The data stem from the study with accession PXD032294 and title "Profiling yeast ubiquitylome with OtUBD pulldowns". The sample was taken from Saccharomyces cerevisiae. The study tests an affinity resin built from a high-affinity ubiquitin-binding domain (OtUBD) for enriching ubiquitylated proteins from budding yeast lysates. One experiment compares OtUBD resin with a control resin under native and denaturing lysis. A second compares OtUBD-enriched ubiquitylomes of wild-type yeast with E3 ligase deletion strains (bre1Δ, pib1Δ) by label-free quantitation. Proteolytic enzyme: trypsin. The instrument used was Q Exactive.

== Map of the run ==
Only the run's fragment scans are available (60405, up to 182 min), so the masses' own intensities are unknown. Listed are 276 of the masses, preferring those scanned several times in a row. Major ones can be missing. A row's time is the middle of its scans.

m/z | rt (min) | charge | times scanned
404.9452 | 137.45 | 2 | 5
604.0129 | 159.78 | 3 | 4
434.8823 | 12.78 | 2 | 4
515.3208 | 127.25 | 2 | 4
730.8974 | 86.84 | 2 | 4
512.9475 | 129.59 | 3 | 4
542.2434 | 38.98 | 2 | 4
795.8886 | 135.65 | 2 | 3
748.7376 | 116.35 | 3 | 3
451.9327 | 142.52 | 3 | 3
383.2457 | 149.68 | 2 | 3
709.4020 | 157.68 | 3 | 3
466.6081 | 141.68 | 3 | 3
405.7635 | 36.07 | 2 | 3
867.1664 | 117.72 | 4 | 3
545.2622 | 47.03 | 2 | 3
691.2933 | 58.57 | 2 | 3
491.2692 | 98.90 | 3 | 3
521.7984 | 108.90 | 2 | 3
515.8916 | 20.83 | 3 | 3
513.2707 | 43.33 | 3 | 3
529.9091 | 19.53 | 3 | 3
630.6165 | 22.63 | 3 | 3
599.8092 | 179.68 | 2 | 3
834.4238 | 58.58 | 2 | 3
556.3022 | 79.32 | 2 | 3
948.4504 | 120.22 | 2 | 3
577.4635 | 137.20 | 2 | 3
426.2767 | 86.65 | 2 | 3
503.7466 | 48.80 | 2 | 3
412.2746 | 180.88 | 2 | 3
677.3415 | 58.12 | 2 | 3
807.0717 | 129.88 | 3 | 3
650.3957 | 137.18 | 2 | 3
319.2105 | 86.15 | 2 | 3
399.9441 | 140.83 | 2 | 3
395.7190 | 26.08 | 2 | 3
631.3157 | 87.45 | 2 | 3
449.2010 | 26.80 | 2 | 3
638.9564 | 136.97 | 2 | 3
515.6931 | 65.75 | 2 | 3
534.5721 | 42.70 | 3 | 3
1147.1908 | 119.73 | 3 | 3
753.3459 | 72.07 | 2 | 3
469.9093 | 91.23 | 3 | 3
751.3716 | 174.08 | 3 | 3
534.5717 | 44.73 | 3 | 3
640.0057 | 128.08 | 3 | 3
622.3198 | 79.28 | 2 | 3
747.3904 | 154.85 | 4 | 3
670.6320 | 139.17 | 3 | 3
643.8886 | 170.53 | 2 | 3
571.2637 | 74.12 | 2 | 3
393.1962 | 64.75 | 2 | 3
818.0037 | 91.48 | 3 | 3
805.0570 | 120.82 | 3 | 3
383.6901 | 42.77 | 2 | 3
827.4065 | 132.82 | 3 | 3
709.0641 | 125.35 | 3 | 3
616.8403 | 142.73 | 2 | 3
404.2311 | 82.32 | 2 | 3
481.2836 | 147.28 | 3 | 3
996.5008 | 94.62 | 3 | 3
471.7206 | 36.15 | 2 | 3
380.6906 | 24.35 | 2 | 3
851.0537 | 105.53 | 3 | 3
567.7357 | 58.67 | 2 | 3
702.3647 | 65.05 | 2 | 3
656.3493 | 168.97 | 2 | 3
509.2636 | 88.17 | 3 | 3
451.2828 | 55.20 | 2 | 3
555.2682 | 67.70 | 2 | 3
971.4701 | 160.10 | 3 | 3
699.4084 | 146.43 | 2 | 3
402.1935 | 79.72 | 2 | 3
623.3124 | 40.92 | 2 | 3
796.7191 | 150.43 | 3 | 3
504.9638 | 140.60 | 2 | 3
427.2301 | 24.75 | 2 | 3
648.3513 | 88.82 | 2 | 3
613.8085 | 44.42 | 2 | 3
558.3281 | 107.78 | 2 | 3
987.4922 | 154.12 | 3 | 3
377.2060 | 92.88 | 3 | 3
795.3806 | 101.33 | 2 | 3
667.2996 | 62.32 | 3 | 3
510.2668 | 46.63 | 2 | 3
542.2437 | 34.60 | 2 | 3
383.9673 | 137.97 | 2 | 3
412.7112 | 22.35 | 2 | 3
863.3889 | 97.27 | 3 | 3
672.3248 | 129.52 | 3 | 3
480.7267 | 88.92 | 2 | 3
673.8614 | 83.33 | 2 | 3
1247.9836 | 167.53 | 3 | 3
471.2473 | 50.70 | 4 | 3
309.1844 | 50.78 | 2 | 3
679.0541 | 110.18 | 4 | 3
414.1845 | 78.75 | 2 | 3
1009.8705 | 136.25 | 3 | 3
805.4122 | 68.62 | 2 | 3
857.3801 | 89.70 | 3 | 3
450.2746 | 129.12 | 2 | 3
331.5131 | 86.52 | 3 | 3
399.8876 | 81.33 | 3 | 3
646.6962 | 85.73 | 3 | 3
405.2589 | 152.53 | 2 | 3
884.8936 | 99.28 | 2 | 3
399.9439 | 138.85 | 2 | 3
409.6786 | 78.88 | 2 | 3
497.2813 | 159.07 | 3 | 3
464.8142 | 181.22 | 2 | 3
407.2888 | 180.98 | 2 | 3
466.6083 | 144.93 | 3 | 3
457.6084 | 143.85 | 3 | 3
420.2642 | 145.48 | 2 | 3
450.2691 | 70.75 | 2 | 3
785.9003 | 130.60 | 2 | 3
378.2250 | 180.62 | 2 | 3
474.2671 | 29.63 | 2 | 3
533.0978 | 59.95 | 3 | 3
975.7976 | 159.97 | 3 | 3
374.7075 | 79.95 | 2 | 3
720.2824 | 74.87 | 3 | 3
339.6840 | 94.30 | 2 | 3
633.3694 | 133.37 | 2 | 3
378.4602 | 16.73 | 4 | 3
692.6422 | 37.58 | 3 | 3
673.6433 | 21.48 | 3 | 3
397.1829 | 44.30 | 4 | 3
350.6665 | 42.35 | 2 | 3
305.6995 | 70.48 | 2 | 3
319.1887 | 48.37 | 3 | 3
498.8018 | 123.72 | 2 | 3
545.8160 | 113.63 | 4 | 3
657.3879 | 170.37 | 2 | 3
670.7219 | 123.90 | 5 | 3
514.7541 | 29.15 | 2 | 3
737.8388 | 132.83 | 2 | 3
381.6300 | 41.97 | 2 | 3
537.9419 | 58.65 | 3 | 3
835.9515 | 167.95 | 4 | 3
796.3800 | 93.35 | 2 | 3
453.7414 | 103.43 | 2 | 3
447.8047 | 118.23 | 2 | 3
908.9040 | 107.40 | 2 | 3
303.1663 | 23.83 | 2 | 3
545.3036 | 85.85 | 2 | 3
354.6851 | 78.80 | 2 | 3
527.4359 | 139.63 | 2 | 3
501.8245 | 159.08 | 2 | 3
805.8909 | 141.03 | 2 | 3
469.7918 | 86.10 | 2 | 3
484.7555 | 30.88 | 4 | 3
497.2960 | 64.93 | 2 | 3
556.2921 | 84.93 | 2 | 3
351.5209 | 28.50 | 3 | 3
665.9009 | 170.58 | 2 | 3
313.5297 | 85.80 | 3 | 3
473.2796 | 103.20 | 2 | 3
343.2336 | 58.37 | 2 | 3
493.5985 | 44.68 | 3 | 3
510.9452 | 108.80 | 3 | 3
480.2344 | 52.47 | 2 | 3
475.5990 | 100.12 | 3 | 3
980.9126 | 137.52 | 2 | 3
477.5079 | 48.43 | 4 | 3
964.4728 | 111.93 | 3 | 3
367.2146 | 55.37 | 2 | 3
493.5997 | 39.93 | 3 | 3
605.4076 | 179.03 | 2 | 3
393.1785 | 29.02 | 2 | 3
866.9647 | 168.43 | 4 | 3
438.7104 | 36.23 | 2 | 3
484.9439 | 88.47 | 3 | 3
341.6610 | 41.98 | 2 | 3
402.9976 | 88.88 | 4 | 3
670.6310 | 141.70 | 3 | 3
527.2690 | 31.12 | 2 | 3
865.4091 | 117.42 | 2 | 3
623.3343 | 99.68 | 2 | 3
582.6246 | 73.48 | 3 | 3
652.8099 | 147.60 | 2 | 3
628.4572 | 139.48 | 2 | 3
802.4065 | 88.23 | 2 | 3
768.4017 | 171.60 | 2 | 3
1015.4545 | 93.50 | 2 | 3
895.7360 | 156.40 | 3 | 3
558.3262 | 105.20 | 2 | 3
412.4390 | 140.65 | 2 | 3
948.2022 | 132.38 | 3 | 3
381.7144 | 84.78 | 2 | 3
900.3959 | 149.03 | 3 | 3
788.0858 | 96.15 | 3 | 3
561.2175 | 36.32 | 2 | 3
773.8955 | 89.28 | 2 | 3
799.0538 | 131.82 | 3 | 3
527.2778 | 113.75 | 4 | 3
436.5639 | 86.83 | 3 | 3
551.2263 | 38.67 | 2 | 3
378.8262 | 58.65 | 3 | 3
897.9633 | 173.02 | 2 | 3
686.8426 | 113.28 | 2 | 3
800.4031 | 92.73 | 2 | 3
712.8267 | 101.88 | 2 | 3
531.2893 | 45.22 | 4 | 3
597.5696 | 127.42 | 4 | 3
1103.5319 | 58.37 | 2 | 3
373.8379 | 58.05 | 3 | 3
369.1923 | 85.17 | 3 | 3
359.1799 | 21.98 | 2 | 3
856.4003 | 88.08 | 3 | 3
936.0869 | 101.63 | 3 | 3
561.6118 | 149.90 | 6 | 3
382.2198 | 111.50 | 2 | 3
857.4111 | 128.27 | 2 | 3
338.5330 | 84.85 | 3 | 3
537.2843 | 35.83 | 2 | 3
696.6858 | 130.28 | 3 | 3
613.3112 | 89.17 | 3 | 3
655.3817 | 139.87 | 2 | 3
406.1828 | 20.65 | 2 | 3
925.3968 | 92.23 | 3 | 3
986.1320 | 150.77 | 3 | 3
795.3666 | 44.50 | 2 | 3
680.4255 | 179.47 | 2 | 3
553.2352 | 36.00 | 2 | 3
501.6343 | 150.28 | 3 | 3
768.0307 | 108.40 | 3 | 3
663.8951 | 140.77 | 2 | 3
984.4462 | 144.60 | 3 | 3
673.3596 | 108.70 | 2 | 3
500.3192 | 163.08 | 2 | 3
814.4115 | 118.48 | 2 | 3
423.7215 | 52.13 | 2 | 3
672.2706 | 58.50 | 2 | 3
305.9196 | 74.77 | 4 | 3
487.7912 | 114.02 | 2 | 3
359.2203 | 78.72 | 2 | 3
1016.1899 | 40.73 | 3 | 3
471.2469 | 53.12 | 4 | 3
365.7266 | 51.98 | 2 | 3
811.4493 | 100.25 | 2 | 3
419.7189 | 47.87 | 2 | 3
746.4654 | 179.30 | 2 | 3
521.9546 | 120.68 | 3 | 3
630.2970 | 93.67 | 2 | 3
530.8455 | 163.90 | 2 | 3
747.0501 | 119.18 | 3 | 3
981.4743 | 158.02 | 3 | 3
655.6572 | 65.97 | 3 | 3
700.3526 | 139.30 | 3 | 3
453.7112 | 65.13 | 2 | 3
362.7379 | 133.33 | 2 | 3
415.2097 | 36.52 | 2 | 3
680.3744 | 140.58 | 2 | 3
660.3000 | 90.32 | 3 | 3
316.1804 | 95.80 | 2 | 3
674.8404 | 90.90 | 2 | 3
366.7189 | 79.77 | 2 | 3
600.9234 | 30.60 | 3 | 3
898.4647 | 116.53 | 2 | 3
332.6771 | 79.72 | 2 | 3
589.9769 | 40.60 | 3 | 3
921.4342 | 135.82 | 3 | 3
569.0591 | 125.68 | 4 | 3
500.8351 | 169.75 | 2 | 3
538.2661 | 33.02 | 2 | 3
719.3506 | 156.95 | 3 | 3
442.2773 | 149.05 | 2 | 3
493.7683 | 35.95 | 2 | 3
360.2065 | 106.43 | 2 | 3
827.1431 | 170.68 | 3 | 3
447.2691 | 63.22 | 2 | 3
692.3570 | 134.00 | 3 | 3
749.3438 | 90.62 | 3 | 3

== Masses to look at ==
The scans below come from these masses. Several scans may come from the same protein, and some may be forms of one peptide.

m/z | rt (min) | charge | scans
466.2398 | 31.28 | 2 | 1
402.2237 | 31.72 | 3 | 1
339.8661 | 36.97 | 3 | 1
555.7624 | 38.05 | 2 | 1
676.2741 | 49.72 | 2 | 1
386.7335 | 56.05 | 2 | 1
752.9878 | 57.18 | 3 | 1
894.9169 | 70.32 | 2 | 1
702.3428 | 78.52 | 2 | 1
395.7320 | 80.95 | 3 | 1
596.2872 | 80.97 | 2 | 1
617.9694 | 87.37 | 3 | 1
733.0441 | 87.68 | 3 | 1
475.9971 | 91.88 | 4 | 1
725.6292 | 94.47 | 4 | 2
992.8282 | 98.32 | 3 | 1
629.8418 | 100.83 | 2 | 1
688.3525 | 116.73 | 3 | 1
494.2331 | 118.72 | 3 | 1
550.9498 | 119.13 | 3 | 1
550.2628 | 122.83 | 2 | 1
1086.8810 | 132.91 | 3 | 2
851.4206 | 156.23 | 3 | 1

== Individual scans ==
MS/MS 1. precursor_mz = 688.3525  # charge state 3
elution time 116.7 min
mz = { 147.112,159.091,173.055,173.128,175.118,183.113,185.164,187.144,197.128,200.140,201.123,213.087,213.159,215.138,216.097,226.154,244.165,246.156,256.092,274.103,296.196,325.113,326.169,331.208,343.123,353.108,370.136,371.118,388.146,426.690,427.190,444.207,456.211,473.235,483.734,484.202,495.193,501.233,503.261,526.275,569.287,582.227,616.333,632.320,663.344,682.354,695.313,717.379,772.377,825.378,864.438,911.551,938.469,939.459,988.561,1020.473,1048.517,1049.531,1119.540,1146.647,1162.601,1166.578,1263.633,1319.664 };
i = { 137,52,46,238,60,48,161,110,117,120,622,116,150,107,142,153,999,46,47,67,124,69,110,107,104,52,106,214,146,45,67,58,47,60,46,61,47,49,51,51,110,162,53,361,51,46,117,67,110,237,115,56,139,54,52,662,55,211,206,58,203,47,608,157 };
Likeliest peptide: N(+0.98)GTNITVVPDIISHNQDPK - 95%
What each peak is: 147.112 = y(1)+, 173.055 = b(2)+, 226.154 = y(2)-H2O+, 244.165 = y(2)+, 256.092 = b(3)-H2O+, 274.103 = b(3)+, 296.196 = int(VVP), 326.169 = int(PDI), 370.136 = b(4)-H2O+, 371.118 = b(4)-NH3+, 388.146 = b(4)+, 473.235 = a(5)+, 484.202 = b(5)-NH3+, 495.193 = int(HNQD), 501.233 = b(5)+, 526.275 = y(9)++, 632.320 = y(11)++, 663.344 = int(PDIISH), 682.354 = prec-H2O+++, 825.378 = y(7)+, 938.469 = y(8)+, 1166.578 = y(10)+, 1263.633 = y(11)+

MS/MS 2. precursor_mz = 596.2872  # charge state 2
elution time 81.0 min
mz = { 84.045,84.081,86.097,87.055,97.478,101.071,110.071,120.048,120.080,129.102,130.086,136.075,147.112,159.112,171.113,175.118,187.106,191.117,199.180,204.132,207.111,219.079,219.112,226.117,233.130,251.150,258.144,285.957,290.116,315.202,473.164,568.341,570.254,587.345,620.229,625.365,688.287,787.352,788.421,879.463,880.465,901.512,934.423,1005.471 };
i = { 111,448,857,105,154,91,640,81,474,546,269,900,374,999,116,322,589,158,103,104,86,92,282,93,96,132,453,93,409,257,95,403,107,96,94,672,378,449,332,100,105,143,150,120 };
Likeliest peptide: SVAFVSC(+45.99)HPAK - 99%
What each peak is: 84.081 = immonium K-NH3, 110.071 = immonium H, 120.080 = immonium F, 129.102 = y(1)-H2O+, 130.086 = y(1)-NH3+, 147.112 = y(1)+, 159.112 = a(2)+, 171.113 = int(VA), 187.106 = b(2)+, 191.117 = int(AF-CO), 219.112 = int(AF), 258.144 = b(3)+, 315.202 = y(3)+, 473.164 = int(VSC(+45.99)H), 688.287 = y(6)+, 787.352 = y(7)+, 934.423 = y(8)+, 1005.471 = y(9)+

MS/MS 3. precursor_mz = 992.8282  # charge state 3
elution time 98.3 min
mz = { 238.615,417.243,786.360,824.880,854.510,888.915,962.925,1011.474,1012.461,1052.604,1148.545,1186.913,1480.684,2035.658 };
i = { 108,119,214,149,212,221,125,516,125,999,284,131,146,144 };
Likeliest peptide: (+43.01)-SLEREEPQHFGAGPAQM(+15.99)PTPVLQQAAK - 30%; or anything else - 70%
What each peak is: 417.243 = y(4)+, 854.510 = y(8)+, 962.925 = b(17)++, 1012.461 = b(8)+, 1052.604 = y(10)+

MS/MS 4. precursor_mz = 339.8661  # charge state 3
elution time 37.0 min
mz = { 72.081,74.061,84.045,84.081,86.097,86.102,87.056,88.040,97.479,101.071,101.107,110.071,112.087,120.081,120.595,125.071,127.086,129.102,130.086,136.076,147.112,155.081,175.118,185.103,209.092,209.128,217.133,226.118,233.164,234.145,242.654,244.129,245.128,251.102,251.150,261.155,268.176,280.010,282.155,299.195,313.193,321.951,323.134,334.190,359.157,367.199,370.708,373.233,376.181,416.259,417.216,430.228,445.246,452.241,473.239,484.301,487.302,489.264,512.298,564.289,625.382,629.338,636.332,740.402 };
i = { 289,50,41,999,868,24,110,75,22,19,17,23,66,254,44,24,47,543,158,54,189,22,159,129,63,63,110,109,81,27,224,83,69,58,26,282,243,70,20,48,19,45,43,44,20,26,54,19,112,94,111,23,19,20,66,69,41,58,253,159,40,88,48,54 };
Likeliest peptide: KRPFLDNK - 99%
What each peak is: 74.061 = y(1)++, 84.081 = immonium K-NH3, 86.097 = immonium L/I, 87.056 = immonium N, 88.040 = immonium D, 101.107 = a(1)+, 112.087 = immonium R-NH3, 120.081 = immonium F, 129.102 = y(1)-H2O+, 130.086 = y(1)-NH3+, 147.112 = y(1)+, 244.129 = y(2)-NH3+, 261.155 = y(2)+, 268.176 = b(2)-NH3+, 313.193 = b(5)-NH3++, 334.190 = prec-NH3+++, 359.157 = y(3)-NH3+, 367.199 = y(6)++, 370.708 = b(6)-NH3++, 376.181 = y(3)+, 445.246 = y(7)++, 473.239 = int(PFLD), 489.264 = y(4)+, 512.298 = b(4)-NH3+, 625.382 = b(5)-NH3+, 636.332 = y(5)+, 740.402 = b(6)-NH3+

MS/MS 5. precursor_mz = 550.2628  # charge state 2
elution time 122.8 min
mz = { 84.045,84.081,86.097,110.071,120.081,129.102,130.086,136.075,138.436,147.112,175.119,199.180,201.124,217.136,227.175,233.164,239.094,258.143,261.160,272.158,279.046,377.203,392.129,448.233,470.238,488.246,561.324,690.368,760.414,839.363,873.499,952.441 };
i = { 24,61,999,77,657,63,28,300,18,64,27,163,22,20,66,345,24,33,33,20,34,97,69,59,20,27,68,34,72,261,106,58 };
Likeliest peptide: FLC(+45.99)ELATEK - 99%
What each peak is: 84.045 = immonium E-H2O, 84.081 = immonium K-NH3, 86.097 = immonium L/I, 120.081 = immonium F, 129.102 = y(1)-H2O+, 130.086 = y(1)-NH3+, 147.112 = y(1)+, 233.164 = a(2)+, 258.143 = y(2)-H2O+, 261.160 = b(2)+, 272.158 = y(5)-H2O++, 279.046 = int(C(+45.99)E), 377.203 = y(3)+, 392.129 = int(LC(+45.99)E), 561.324 = y(5)+, 690.368 = y(6)+, 839.363 = y(7)+, 952.441 = y(8)+

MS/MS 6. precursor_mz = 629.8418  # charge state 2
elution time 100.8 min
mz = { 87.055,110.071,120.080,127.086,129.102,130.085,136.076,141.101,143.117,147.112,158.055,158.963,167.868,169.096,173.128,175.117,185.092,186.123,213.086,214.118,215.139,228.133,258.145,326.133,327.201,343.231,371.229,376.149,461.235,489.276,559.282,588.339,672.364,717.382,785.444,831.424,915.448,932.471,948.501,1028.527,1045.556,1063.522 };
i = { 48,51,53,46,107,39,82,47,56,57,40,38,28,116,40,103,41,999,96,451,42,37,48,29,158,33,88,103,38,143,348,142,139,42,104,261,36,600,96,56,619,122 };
Likeliest peptide: NVLTNEVSNLR - 99%
What each peak is: 87.055 = a(1)+, 175.117 = y(1)+, 186.123 = a(2)+, 214.118 = b(2)+, 215.139 = int(LT), 228.133 = int(NL), 327.201 = b(3)+, 489.276 = y(4)+, 588.339 = y(5)+, 717.382 = y(6)+, 831.424 = y(7)+, 915.448 = y(8)-NH3+, 932.471 = y(8)+, 1028.527 = y(9)-NH3+, 1045.556 = y(9)+
Probable co-eluting peptide: VPDYLLPESAR, 2+, precursor 630.34. Ions: 559.282 = y(5)+, 672.364 = y(6)+, 785.444 = y(7)+, 948.501 = y(8)+

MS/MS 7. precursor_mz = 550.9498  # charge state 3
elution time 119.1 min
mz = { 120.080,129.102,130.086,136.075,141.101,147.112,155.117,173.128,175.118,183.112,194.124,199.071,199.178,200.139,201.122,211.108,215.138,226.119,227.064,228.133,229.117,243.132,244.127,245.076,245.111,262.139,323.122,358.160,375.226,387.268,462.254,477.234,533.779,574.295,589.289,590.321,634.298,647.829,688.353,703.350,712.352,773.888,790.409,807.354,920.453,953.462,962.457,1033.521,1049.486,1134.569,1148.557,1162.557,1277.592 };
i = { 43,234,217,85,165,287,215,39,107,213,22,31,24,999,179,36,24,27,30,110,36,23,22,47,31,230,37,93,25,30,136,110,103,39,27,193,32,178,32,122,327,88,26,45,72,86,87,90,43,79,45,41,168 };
Likeliest peptide: NIEDLLYRGDSLDK - 99%
What each peak is: 129.102 = y(1)-H2O+, 130.086 = y(1)-NH3+, 136.075 = immonium Y, 147.112 = y(1)+, 173.128 = int(SL-CO), 183.112 = int(SL-H2O), 200.139 = a(2)+, 201.122 = int(SL), 211.108 = b(2)-NH3+, 215.138 = int(IE-CO), 227.064 = int(ED-H2O), 228.133 = b(2)+, 229.117 = int(DL), 243.132 = int(IE), 244.127 = y(2)-H2O+, 245.076 = int(ED), 245.111 = y(2)-NH3+, 262.139 = y(2)+, 358.160 = int(IED), 375.226 = y(3)+, 462.254 = y(4)+, 477.234 = y(8)++, 533.779 = y(9)++, 590.321 = y(10)++, 634.298 = y(6)+, 647.829 = y(11)++, 703.350 = y(12)-H2O++, 712.352 = y(12)++, 790.409 = y(7)+, 953.462 = y(8)+

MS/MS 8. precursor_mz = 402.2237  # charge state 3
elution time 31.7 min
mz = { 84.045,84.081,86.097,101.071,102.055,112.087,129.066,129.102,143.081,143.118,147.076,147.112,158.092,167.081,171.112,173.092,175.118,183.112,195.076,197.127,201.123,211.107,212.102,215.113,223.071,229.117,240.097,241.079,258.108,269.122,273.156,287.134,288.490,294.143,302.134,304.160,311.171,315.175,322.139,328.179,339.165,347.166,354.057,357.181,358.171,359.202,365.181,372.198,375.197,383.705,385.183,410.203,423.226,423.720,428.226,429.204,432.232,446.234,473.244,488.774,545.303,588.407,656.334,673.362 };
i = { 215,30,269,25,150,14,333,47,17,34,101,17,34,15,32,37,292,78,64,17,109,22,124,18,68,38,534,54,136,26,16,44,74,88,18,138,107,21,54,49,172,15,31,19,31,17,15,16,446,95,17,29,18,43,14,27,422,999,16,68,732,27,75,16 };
Likeliest peptide: EVIPHRNPSR - 99%
What each peak is: 84.045 = immonium E-H2O, 86.097 = immonium L/I, 102.055 = a(1)+, 112.087 = immonium R-NH3, 158.092 = y(1)-NH3+, 175.118 = y(1)+, 201.123 = a(2)+, 211.107 = b(2)-H2O+, 229.117 = b(2)+, 288.490 = y(7)+++, 315.175 = y(5)++, 359.202 = y(3)+, 383.705 = y(6)++, 423.226 = y(7)-H2O++, 423.720 = y(7)-NH3++, 432.232 = y(7)++, 473.244 = y(4)+, 488.774 = y(8)++

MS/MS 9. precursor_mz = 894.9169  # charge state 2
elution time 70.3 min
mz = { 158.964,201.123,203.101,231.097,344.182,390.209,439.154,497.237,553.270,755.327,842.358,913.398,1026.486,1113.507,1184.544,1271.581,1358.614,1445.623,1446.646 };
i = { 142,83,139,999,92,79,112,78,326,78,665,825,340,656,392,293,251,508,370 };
Likeliest peptide: TEISSSASLASSDYSQR - 99%
What each peak is: 201.123 = int(IS), 203.101 = a(2)+, 231.097 = b(2)+, 344.182 = b(3)+, 390.209 = y(3)+, 553.270 = y(4)+, 755.327 = y(6)+, 842.358 = y(7)+, 913.398 = y(8)+, 1026.486 = y(9)+, 1113.507 = y(10)+, 1184.544 = y(11)+, 1271.581 = y(12)+, 1358.614 = y(13)+

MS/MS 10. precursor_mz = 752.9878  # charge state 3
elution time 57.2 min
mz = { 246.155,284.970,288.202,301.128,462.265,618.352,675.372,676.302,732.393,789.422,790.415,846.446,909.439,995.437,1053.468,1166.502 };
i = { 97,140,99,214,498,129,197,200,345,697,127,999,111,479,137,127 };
Likeliest peptide: HYSSSRSGGGGGGGGC(+45.99)GGGGGVSSLR selected as M+1 - 90%
What each peak is: 288.202 = y(2)+, 301.128 = b(2)+, 462.265 = y(4)+, 618.352 = y(6)+, 675.372 = y(7)+, 732.393 = y(8)+, 789.422 = y(9)+, 846.446 = y(10)+, 995.437 = y(11)+, 1166.502 = y(14)+

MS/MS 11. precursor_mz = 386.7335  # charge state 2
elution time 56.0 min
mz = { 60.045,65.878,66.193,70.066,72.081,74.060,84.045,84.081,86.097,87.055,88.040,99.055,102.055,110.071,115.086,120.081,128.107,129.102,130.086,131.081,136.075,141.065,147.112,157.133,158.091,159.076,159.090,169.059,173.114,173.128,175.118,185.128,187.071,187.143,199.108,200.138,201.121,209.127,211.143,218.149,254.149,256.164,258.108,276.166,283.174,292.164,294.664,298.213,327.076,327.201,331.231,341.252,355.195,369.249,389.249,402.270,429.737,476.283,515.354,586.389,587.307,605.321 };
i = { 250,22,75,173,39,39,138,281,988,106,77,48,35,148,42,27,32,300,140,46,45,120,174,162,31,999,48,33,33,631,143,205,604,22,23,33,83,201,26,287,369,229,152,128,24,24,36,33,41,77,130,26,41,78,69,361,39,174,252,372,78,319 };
Likeliest peptide: DAAIALAK - 99%
What each peak is: 84.081 = immonium K-NH3, 86.097 = immonium L/I, 88.040 = a(1)+, 129.102 = y(1)-H2O+, 130.086 = y(1)-NH3+, 147.112 = y(1)+, 157.133 = int(AI-CO), 159.076 = a(2)+, 169.059 = b(2)-H2O+, 185.128 = int(AI), 187.071 = b(2)+, 200.138 = y(2)-H2O+, 201.121 = y(2)-NH3+, 218.149 = y(2)+, 256.164 = int(AAI), 258.108 = b(3)+, 298.213 = int(IAL), 327.201 = int(AAIA), 331.231 = y(3)+, 369.249 = int(AIAL), 402.270 = y(4)+, 515.354 = y(5)+, 586.389 = y(6)+

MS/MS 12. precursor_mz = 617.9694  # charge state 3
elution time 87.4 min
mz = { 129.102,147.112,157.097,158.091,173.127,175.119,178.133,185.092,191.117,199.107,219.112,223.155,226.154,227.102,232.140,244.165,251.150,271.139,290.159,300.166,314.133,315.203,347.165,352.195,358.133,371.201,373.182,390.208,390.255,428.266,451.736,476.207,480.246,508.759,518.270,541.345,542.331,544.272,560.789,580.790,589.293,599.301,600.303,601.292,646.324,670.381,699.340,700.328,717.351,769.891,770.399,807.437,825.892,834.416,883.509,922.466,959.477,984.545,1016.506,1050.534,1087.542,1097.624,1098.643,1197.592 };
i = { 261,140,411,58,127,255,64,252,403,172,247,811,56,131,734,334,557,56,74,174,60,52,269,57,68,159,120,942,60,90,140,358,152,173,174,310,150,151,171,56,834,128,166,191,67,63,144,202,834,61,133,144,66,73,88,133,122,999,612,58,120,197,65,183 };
Likeliest peptide: SPENNIFQDHQLNAPK - 99%
What each peak is: 129.102 = y(1)-H2O+, 147.112 = y(1)+, 157.097 = a(2)+, 185.092 = b(2)+, 226.154 = y(2)-H2O+, 244.165 = y(2)+, 314.133 = b(3)+, 315.203 = y(3)+, 542.331 = y(5)+, 599.301 = y(10)++, 670.381 = y(6)+, 769.891 = y(13)++, 807.437 = y(7)+, 825.892 = y(14)-NH3++, 834.416 = y(14)++, 922.466 = y(8)+, 1050.534 = y(9)+, 1197.592 = y(10)+

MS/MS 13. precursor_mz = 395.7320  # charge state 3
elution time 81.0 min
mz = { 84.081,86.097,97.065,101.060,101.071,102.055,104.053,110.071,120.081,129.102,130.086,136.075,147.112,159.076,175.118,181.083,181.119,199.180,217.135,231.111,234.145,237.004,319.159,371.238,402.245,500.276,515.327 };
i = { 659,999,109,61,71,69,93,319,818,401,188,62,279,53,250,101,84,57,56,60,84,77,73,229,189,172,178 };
Likeliest peptide: no peptide assigned

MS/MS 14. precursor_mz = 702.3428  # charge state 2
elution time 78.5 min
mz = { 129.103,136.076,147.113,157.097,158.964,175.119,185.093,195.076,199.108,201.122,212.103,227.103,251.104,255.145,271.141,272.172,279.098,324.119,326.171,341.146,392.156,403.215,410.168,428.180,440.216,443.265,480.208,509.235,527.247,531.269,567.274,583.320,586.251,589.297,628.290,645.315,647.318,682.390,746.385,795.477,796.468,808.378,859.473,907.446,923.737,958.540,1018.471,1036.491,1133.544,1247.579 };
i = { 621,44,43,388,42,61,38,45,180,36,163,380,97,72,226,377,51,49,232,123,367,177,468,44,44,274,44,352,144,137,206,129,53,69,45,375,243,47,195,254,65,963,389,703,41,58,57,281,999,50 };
Likeliest peptide: GVNPEVYNQMPR - 99%
What each peak is: 129.103 = a(2)+, 136.076 = immonium Y, 157.097 = b(2)+, 175.119 = y(1)+, 199.108 = int(PE-CO), 212.103 = int(NP), 227.103 = int(PE), 255.145 = y(2)-NH3+, 271.141 = b(3)+, 272.172 = y(2)+, 326.171 = int(PEV), 341.146 = int(NPE), 403.215 = y(3)+, 440.216 = int(VNPE), 480.208 = b(5)-NH3+, 531.269 = y(4)+, 567.274 = y(9)++, 628.290 = y(5)-NH3+, 645.315 = y(5)+, 808.378 = y(6)+, 907.446 = y(7)+, 1018.471 = y(8)-H2O+, 1036.491 = y(8)+, 1133.544 = y(9)+, 1247.579 = y(10)+

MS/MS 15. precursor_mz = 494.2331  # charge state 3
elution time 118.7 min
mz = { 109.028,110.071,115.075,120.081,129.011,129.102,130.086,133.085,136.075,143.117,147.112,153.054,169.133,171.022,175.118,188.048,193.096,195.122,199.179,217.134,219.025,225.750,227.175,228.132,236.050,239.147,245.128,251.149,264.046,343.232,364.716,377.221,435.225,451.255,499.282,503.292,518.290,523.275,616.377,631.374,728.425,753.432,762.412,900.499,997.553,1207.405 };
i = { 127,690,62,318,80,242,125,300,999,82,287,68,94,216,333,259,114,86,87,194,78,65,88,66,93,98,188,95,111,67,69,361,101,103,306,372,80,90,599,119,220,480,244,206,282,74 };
Likeliest peptide: NC(+45.99)GYPFHLQISR - 99%
What each peak is: 110.071 = immonium H, 120.081 = immonium F, 136.075 = immonium Y, 175.118 = y(1)+, 217.134 = int(PF-CO), 236.050 = a(2)+, 245.128 = int(PF), 251.149 = int(HL), 264.046 = b(2)+, 377.221 = y(6)++, 499.282 = y(8)++, 503.292 = y(4)+, 616.377 = y(5)+, 753.432 = y(6)+, 900.499 = y(7)+, 997.553 = y(8)+

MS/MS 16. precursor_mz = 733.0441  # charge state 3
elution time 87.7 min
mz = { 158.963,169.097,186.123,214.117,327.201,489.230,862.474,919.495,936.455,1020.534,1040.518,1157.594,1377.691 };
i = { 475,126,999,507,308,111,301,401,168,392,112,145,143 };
Likeliest peptide: NVLVEHQGYHTGPILNYSR - 90%
What each peak is: 186.123 = a(2)+, 214.117 = b(2)+, 327.201 = b(3)+, 862.474 = y(7)+, 919.495 = y(8)+, 1020.534 = y(9)+, 1040.518 = b(9)+, 1157.594 = y(10)+, 1377.691 = y(12)+

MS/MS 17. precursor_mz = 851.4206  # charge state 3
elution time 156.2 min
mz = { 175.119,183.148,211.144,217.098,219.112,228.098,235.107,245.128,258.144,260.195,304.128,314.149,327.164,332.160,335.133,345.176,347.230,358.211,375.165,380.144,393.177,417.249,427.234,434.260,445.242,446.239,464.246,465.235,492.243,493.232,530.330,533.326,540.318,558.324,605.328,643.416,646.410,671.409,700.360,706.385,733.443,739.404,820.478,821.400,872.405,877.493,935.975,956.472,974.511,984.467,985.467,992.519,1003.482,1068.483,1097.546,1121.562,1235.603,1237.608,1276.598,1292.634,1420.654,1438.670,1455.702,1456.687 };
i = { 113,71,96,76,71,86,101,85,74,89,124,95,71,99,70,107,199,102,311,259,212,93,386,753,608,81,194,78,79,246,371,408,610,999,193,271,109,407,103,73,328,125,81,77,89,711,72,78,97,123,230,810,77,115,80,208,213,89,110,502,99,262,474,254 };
Likeliest peptide: FSSAVITDYIYGNEDGSSLVSSLK - 99%
What each peak is: 217.098 = b(2)-H2O+, 235.107 = b(2)+, 258.144 = int(SAV), 260.195 = y(2)+, 304.128 = b(3)-H2O+, 335.133 = int(YGN), 345.176 = int(SSAV), 347.230 = y(3)+, 375.165 = b(4)-H2O+, 380.144 = int(TDY), 393.177 = b(4)+, 434.260 = y(4)+, 464.246 = a(5)+, 492.243 = b(5)+, 533.326 = y(5)+, 605.328 = b(6)+, 646.410 = y(6)+, 706.385 = b(7)+, 733.443 = y(7)+, 820.478 = y(8)+, 821.400 = b(8)+, 877.493 = y(9)+, 956.472 = a(9)+, 974.511 = y(10)-H2O+, 984.467 = b(9)+, 992.519 = y(10)+, 1097.546 = b(10)+, 1121.562 = y(11)+, 1235.603 = y(12)+, 1292.634 = y(13)+, 1438.670 = y(14)-NH3+, 1455.702 = y(14)+

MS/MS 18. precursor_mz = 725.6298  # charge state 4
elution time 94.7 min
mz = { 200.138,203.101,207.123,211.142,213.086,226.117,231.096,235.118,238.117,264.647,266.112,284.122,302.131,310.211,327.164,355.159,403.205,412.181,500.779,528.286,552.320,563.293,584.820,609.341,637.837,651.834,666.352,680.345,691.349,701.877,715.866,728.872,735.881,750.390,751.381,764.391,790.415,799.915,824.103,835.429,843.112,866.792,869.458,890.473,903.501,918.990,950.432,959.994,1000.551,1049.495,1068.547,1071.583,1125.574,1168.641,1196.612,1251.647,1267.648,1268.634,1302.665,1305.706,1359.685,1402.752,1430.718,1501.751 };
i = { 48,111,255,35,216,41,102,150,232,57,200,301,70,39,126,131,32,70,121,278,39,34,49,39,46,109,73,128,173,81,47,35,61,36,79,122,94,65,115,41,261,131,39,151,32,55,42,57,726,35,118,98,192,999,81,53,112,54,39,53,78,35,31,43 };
Likeliest peptide: ETAAGPANIRPYAGQPHPAPLVYPQQR - 99%
What each peak is: 203.101 = a(2)+, 207.123 = int(PH-CO), 211.142 = int(PL), 213.086 = b(2)-H2O+, 226.117 = int(QP), 231.096 = b(2)+, 235.118 = int(PH), 264.647 = y(4)++, 284.122 = b(3)-H2O+, 302.131 = b(3)+, 310.211 = int(PLV), 355.159 = b(4)-H2O+, 403.205 = int(PHPA), 412.181 = b(5)-H2O+, 500.779 = y(8)++, 528.286 = y(4)+, 552.320 = int(PANIR), 584.820 = y(10)++, 691.349 = y(5)+, 701.877 = y(12)++, 790.415 = y(6)+, 824.103 = y(22)+++, 843.112 = y(23)+++, 866.792 = y(24)+++, 890.473 = y(25)+++, 903.501 = y(7)+, 959.994 = y(17)++, 1000.551 = y(8)+, 1071.583 = y(9)+, 1168.641 = y(10)+, 1305.706 = y(11)+, 1402.752 = y(12)+

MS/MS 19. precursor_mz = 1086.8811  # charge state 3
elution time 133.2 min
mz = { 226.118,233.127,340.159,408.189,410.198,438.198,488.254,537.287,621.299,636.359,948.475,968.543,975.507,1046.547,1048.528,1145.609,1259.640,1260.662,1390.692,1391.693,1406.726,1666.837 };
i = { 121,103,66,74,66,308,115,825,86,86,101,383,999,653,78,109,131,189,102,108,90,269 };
Likeliest peptide: TTPAGPDPSNVILQSNPYFNVAPNQVPQHR - 90%
What each peak is: 226.118 = int(PQ), 340.159 = int(PNQ), 408.189 = int(PYF), 410.198 = b(5)-H2O+, 438.198 = int(PAGPD), 488.254 = y(8)++, 537.287 = y(4)+, 621.299 = int(PYFNV), 636.359 = y(5)+, 975.507 = y(8)+, 1046.547 = y(9)+, 1145.609 = y(10)+, 1259.640 = y(11)+, 1391.693 = b(14)+, 1406.726 = y(12)+, 1666.837 = y(14)+

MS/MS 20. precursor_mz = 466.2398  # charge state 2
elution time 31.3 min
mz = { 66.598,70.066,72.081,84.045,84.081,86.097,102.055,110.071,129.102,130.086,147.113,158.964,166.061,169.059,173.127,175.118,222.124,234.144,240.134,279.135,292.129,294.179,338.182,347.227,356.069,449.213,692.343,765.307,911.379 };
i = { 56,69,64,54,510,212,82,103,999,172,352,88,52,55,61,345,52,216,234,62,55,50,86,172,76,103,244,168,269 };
Likeliest peptide: (-17.03)-QKTEDLSK - 99%
What each peak is: 84.045 = a(1)+, 84.081 = immonium K-NH3, 86.097 = immonium L/I, 102.055 = immonium E, 129.102 = y(1)-H2O+, 130.086 = y(1)-NH3+, 147.113 = y(1)+, 222.124 = b(2)-H2O+, 234.144 = y(2)+, 240.134 = b(2)+, 347.227 = y(3)+, 692.343 = y(6)+

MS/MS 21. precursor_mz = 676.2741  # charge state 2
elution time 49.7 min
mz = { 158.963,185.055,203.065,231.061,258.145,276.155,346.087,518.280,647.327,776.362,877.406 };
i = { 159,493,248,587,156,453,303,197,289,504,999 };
Likeliest peptide: DDDETEELEEK - 99%
What each peak is: 203.065 = a(2)+, 231.061 = b(2)+, 258.145 = y(2)-H2O+, 276.155 = y(2)+, 346.087 = b(3)+, 518.280 = y(4)+, 647.327 = y(5)+, 776.362 = y(6)+, 877.406 = y(7)+

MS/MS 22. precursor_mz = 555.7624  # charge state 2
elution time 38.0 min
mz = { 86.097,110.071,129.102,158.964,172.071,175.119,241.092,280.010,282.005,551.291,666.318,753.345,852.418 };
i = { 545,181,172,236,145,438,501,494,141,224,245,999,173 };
Likeliest peptide: NGSVSN(+0.98)NYVR - 95%
What each peak is: 172.071 = b(2)+, 175.119 = y(1)+, 241.092 = b(3)-H2O+, 551.291 = y(4)+, 666.318 = y(5)+, 753.345 = y(6)+, 852.418 = y(7)+

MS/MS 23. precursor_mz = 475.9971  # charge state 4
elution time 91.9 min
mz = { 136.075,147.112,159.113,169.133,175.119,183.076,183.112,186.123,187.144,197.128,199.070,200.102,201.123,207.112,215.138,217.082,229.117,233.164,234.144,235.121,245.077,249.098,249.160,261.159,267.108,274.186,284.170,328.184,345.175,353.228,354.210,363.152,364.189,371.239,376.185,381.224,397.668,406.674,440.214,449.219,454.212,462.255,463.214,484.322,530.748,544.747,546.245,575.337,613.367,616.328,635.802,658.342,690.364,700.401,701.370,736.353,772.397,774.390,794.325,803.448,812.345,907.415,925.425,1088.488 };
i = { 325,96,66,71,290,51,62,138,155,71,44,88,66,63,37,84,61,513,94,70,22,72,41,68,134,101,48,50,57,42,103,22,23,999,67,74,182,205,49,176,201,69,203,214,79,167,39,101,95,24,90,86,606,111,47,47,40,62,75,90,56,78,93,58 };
Likeliest peptide: (+42.01)-SHPHSHSIYLSELPVR - 99%
What each peak is: 136.075 = immonium Y, 169.133 = int(PV-CO), 175.119 = y(1)+, 183.112 = int(SI-H2O), 186.123 = y(3)++, 197.128 = int(PV), 199.070 = int(SE-H2O), 201.123 = int(SI), 217.082 = int(SE), 249.098 = b(2)-H2O+, 267.108 = b(2)+, 274.186 = y(2)+, 353.228 = y(3)-H2O+, 354.210 = y(3)-NH3+, 371.239 = y(3)+, 397.668 = b(7)-H2O++, 406.674 = b(7)++, 454.212 = b(8)-H2O++, 463.214 = b(8)++, 484.322 = y(4)+, 544.747 = b(9)++, 613.367 = y(5)+, 635.802 = b(11)-H2O++, 700.401 = y(6)+, 794.325 = b(7)-H2O+, 812.345 = b(7)+, 907.415 = b(8)-H2O+, 925.425 = b(8)+, 1088.488 = b(9)+

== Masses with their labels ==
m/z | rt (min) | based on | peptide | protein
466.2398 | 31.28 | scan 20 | (-17.03)-QKTEDLSK | NUS1
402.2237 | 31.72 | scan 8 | EVIPHRNPSR | TOS7
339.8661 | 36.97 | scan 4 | KRPFLDNK | YOL098C
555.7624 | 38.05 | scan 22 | NGSVSN(+0.98)NYVR | TOS7
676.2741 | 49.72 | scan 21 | DDDETEELEEK | TOS7
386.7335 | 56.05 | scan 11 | DAAIALAK | GGA2
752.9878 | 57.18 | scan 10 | HYSSSRSGGGGGGGGC(+45.99)GGGGGVSSLR selected as M+1 | KRT10 of Homo sapiens (or a close relative), a contaminant
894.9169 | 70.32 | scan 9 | TEISSSASLASSDYSQR | TOS7
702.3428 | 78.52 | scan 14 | GVNPEVYNQMPR | TOS7
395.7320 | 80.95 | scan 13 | unlabelled | -
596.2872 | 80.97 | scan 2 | SVAFVSC(+45.99)HPAK | YOL098C
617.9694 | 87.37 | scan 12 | SPENNIFQDHQLNAPK | SAY1
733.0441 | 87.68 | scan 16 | NVLVEHQGYHTGPILNYSR | SAY1
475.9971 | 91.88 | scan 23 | (+42.01)-SHPHSHSIYLSELPVR | GGA2
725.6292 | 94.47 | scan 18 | ETAAGPANIRPYAGQPHPAPLVYPQQR | TOS7
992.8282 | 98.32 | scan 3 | (+43.01)-SLEREEPQHFGAGPAQM(+15.99)PTPVLQQAAK (only a guess) | SER1, if the peptide is right
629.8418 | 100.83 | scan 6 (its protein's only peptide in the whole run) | NVLTNEVSNLR | MMT1 (rests on one peptide)
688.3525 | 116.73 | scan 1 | N(+0.98)GTNITVVPDIISHNQDPK | TOS7
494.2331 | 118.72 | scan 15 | NC(+45.99)GYPFHLQISR | GGA2
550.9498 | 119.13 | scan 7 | NIEDLLYRGDSLDK | SEC22
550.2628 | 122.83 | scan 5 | FLC(+45.99)ELATEK | INM1
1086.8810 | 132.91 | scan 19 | TTPAGPDPSNVILQSNPYFNVAPNQVPQHR | TOS7
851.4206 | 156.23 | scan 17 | FSSAVITDYIYGNEDGSSLVSSLK | YOL098C

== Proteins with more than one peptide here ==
- Scans 1, 8, 9, 14, 18, 19, 21 and 22: 8 peptides of Uncharacterized membrane protein TOS7 (TOS7, Q08157). These scans cover residues 192-202, 243-261, 321-330, 349-375, 413-451 and 472-501 of its 551 residues.
- Scans 2, 4 and 17: 3 peptides of Uncharacterized protein YOL098C (YOL098C, Q12496). These scans cover residues 246-253, 397-420 and 992-1002 of its 1037 residues.
- Scans 11, 15 and 23: 3 peptides of ADP-ribosylation factor-binding protein GGA2 (GGA2, P38817). These scans cover residues 2-17, 63-70 and 93-104 of its 585 residues.
- Scans 12 and 16: 2 peptides of Steryl acetyl hydrolase 1 (SAY1, P53324). These scans cover residues 134-149 and 386-404 of its 424 residues.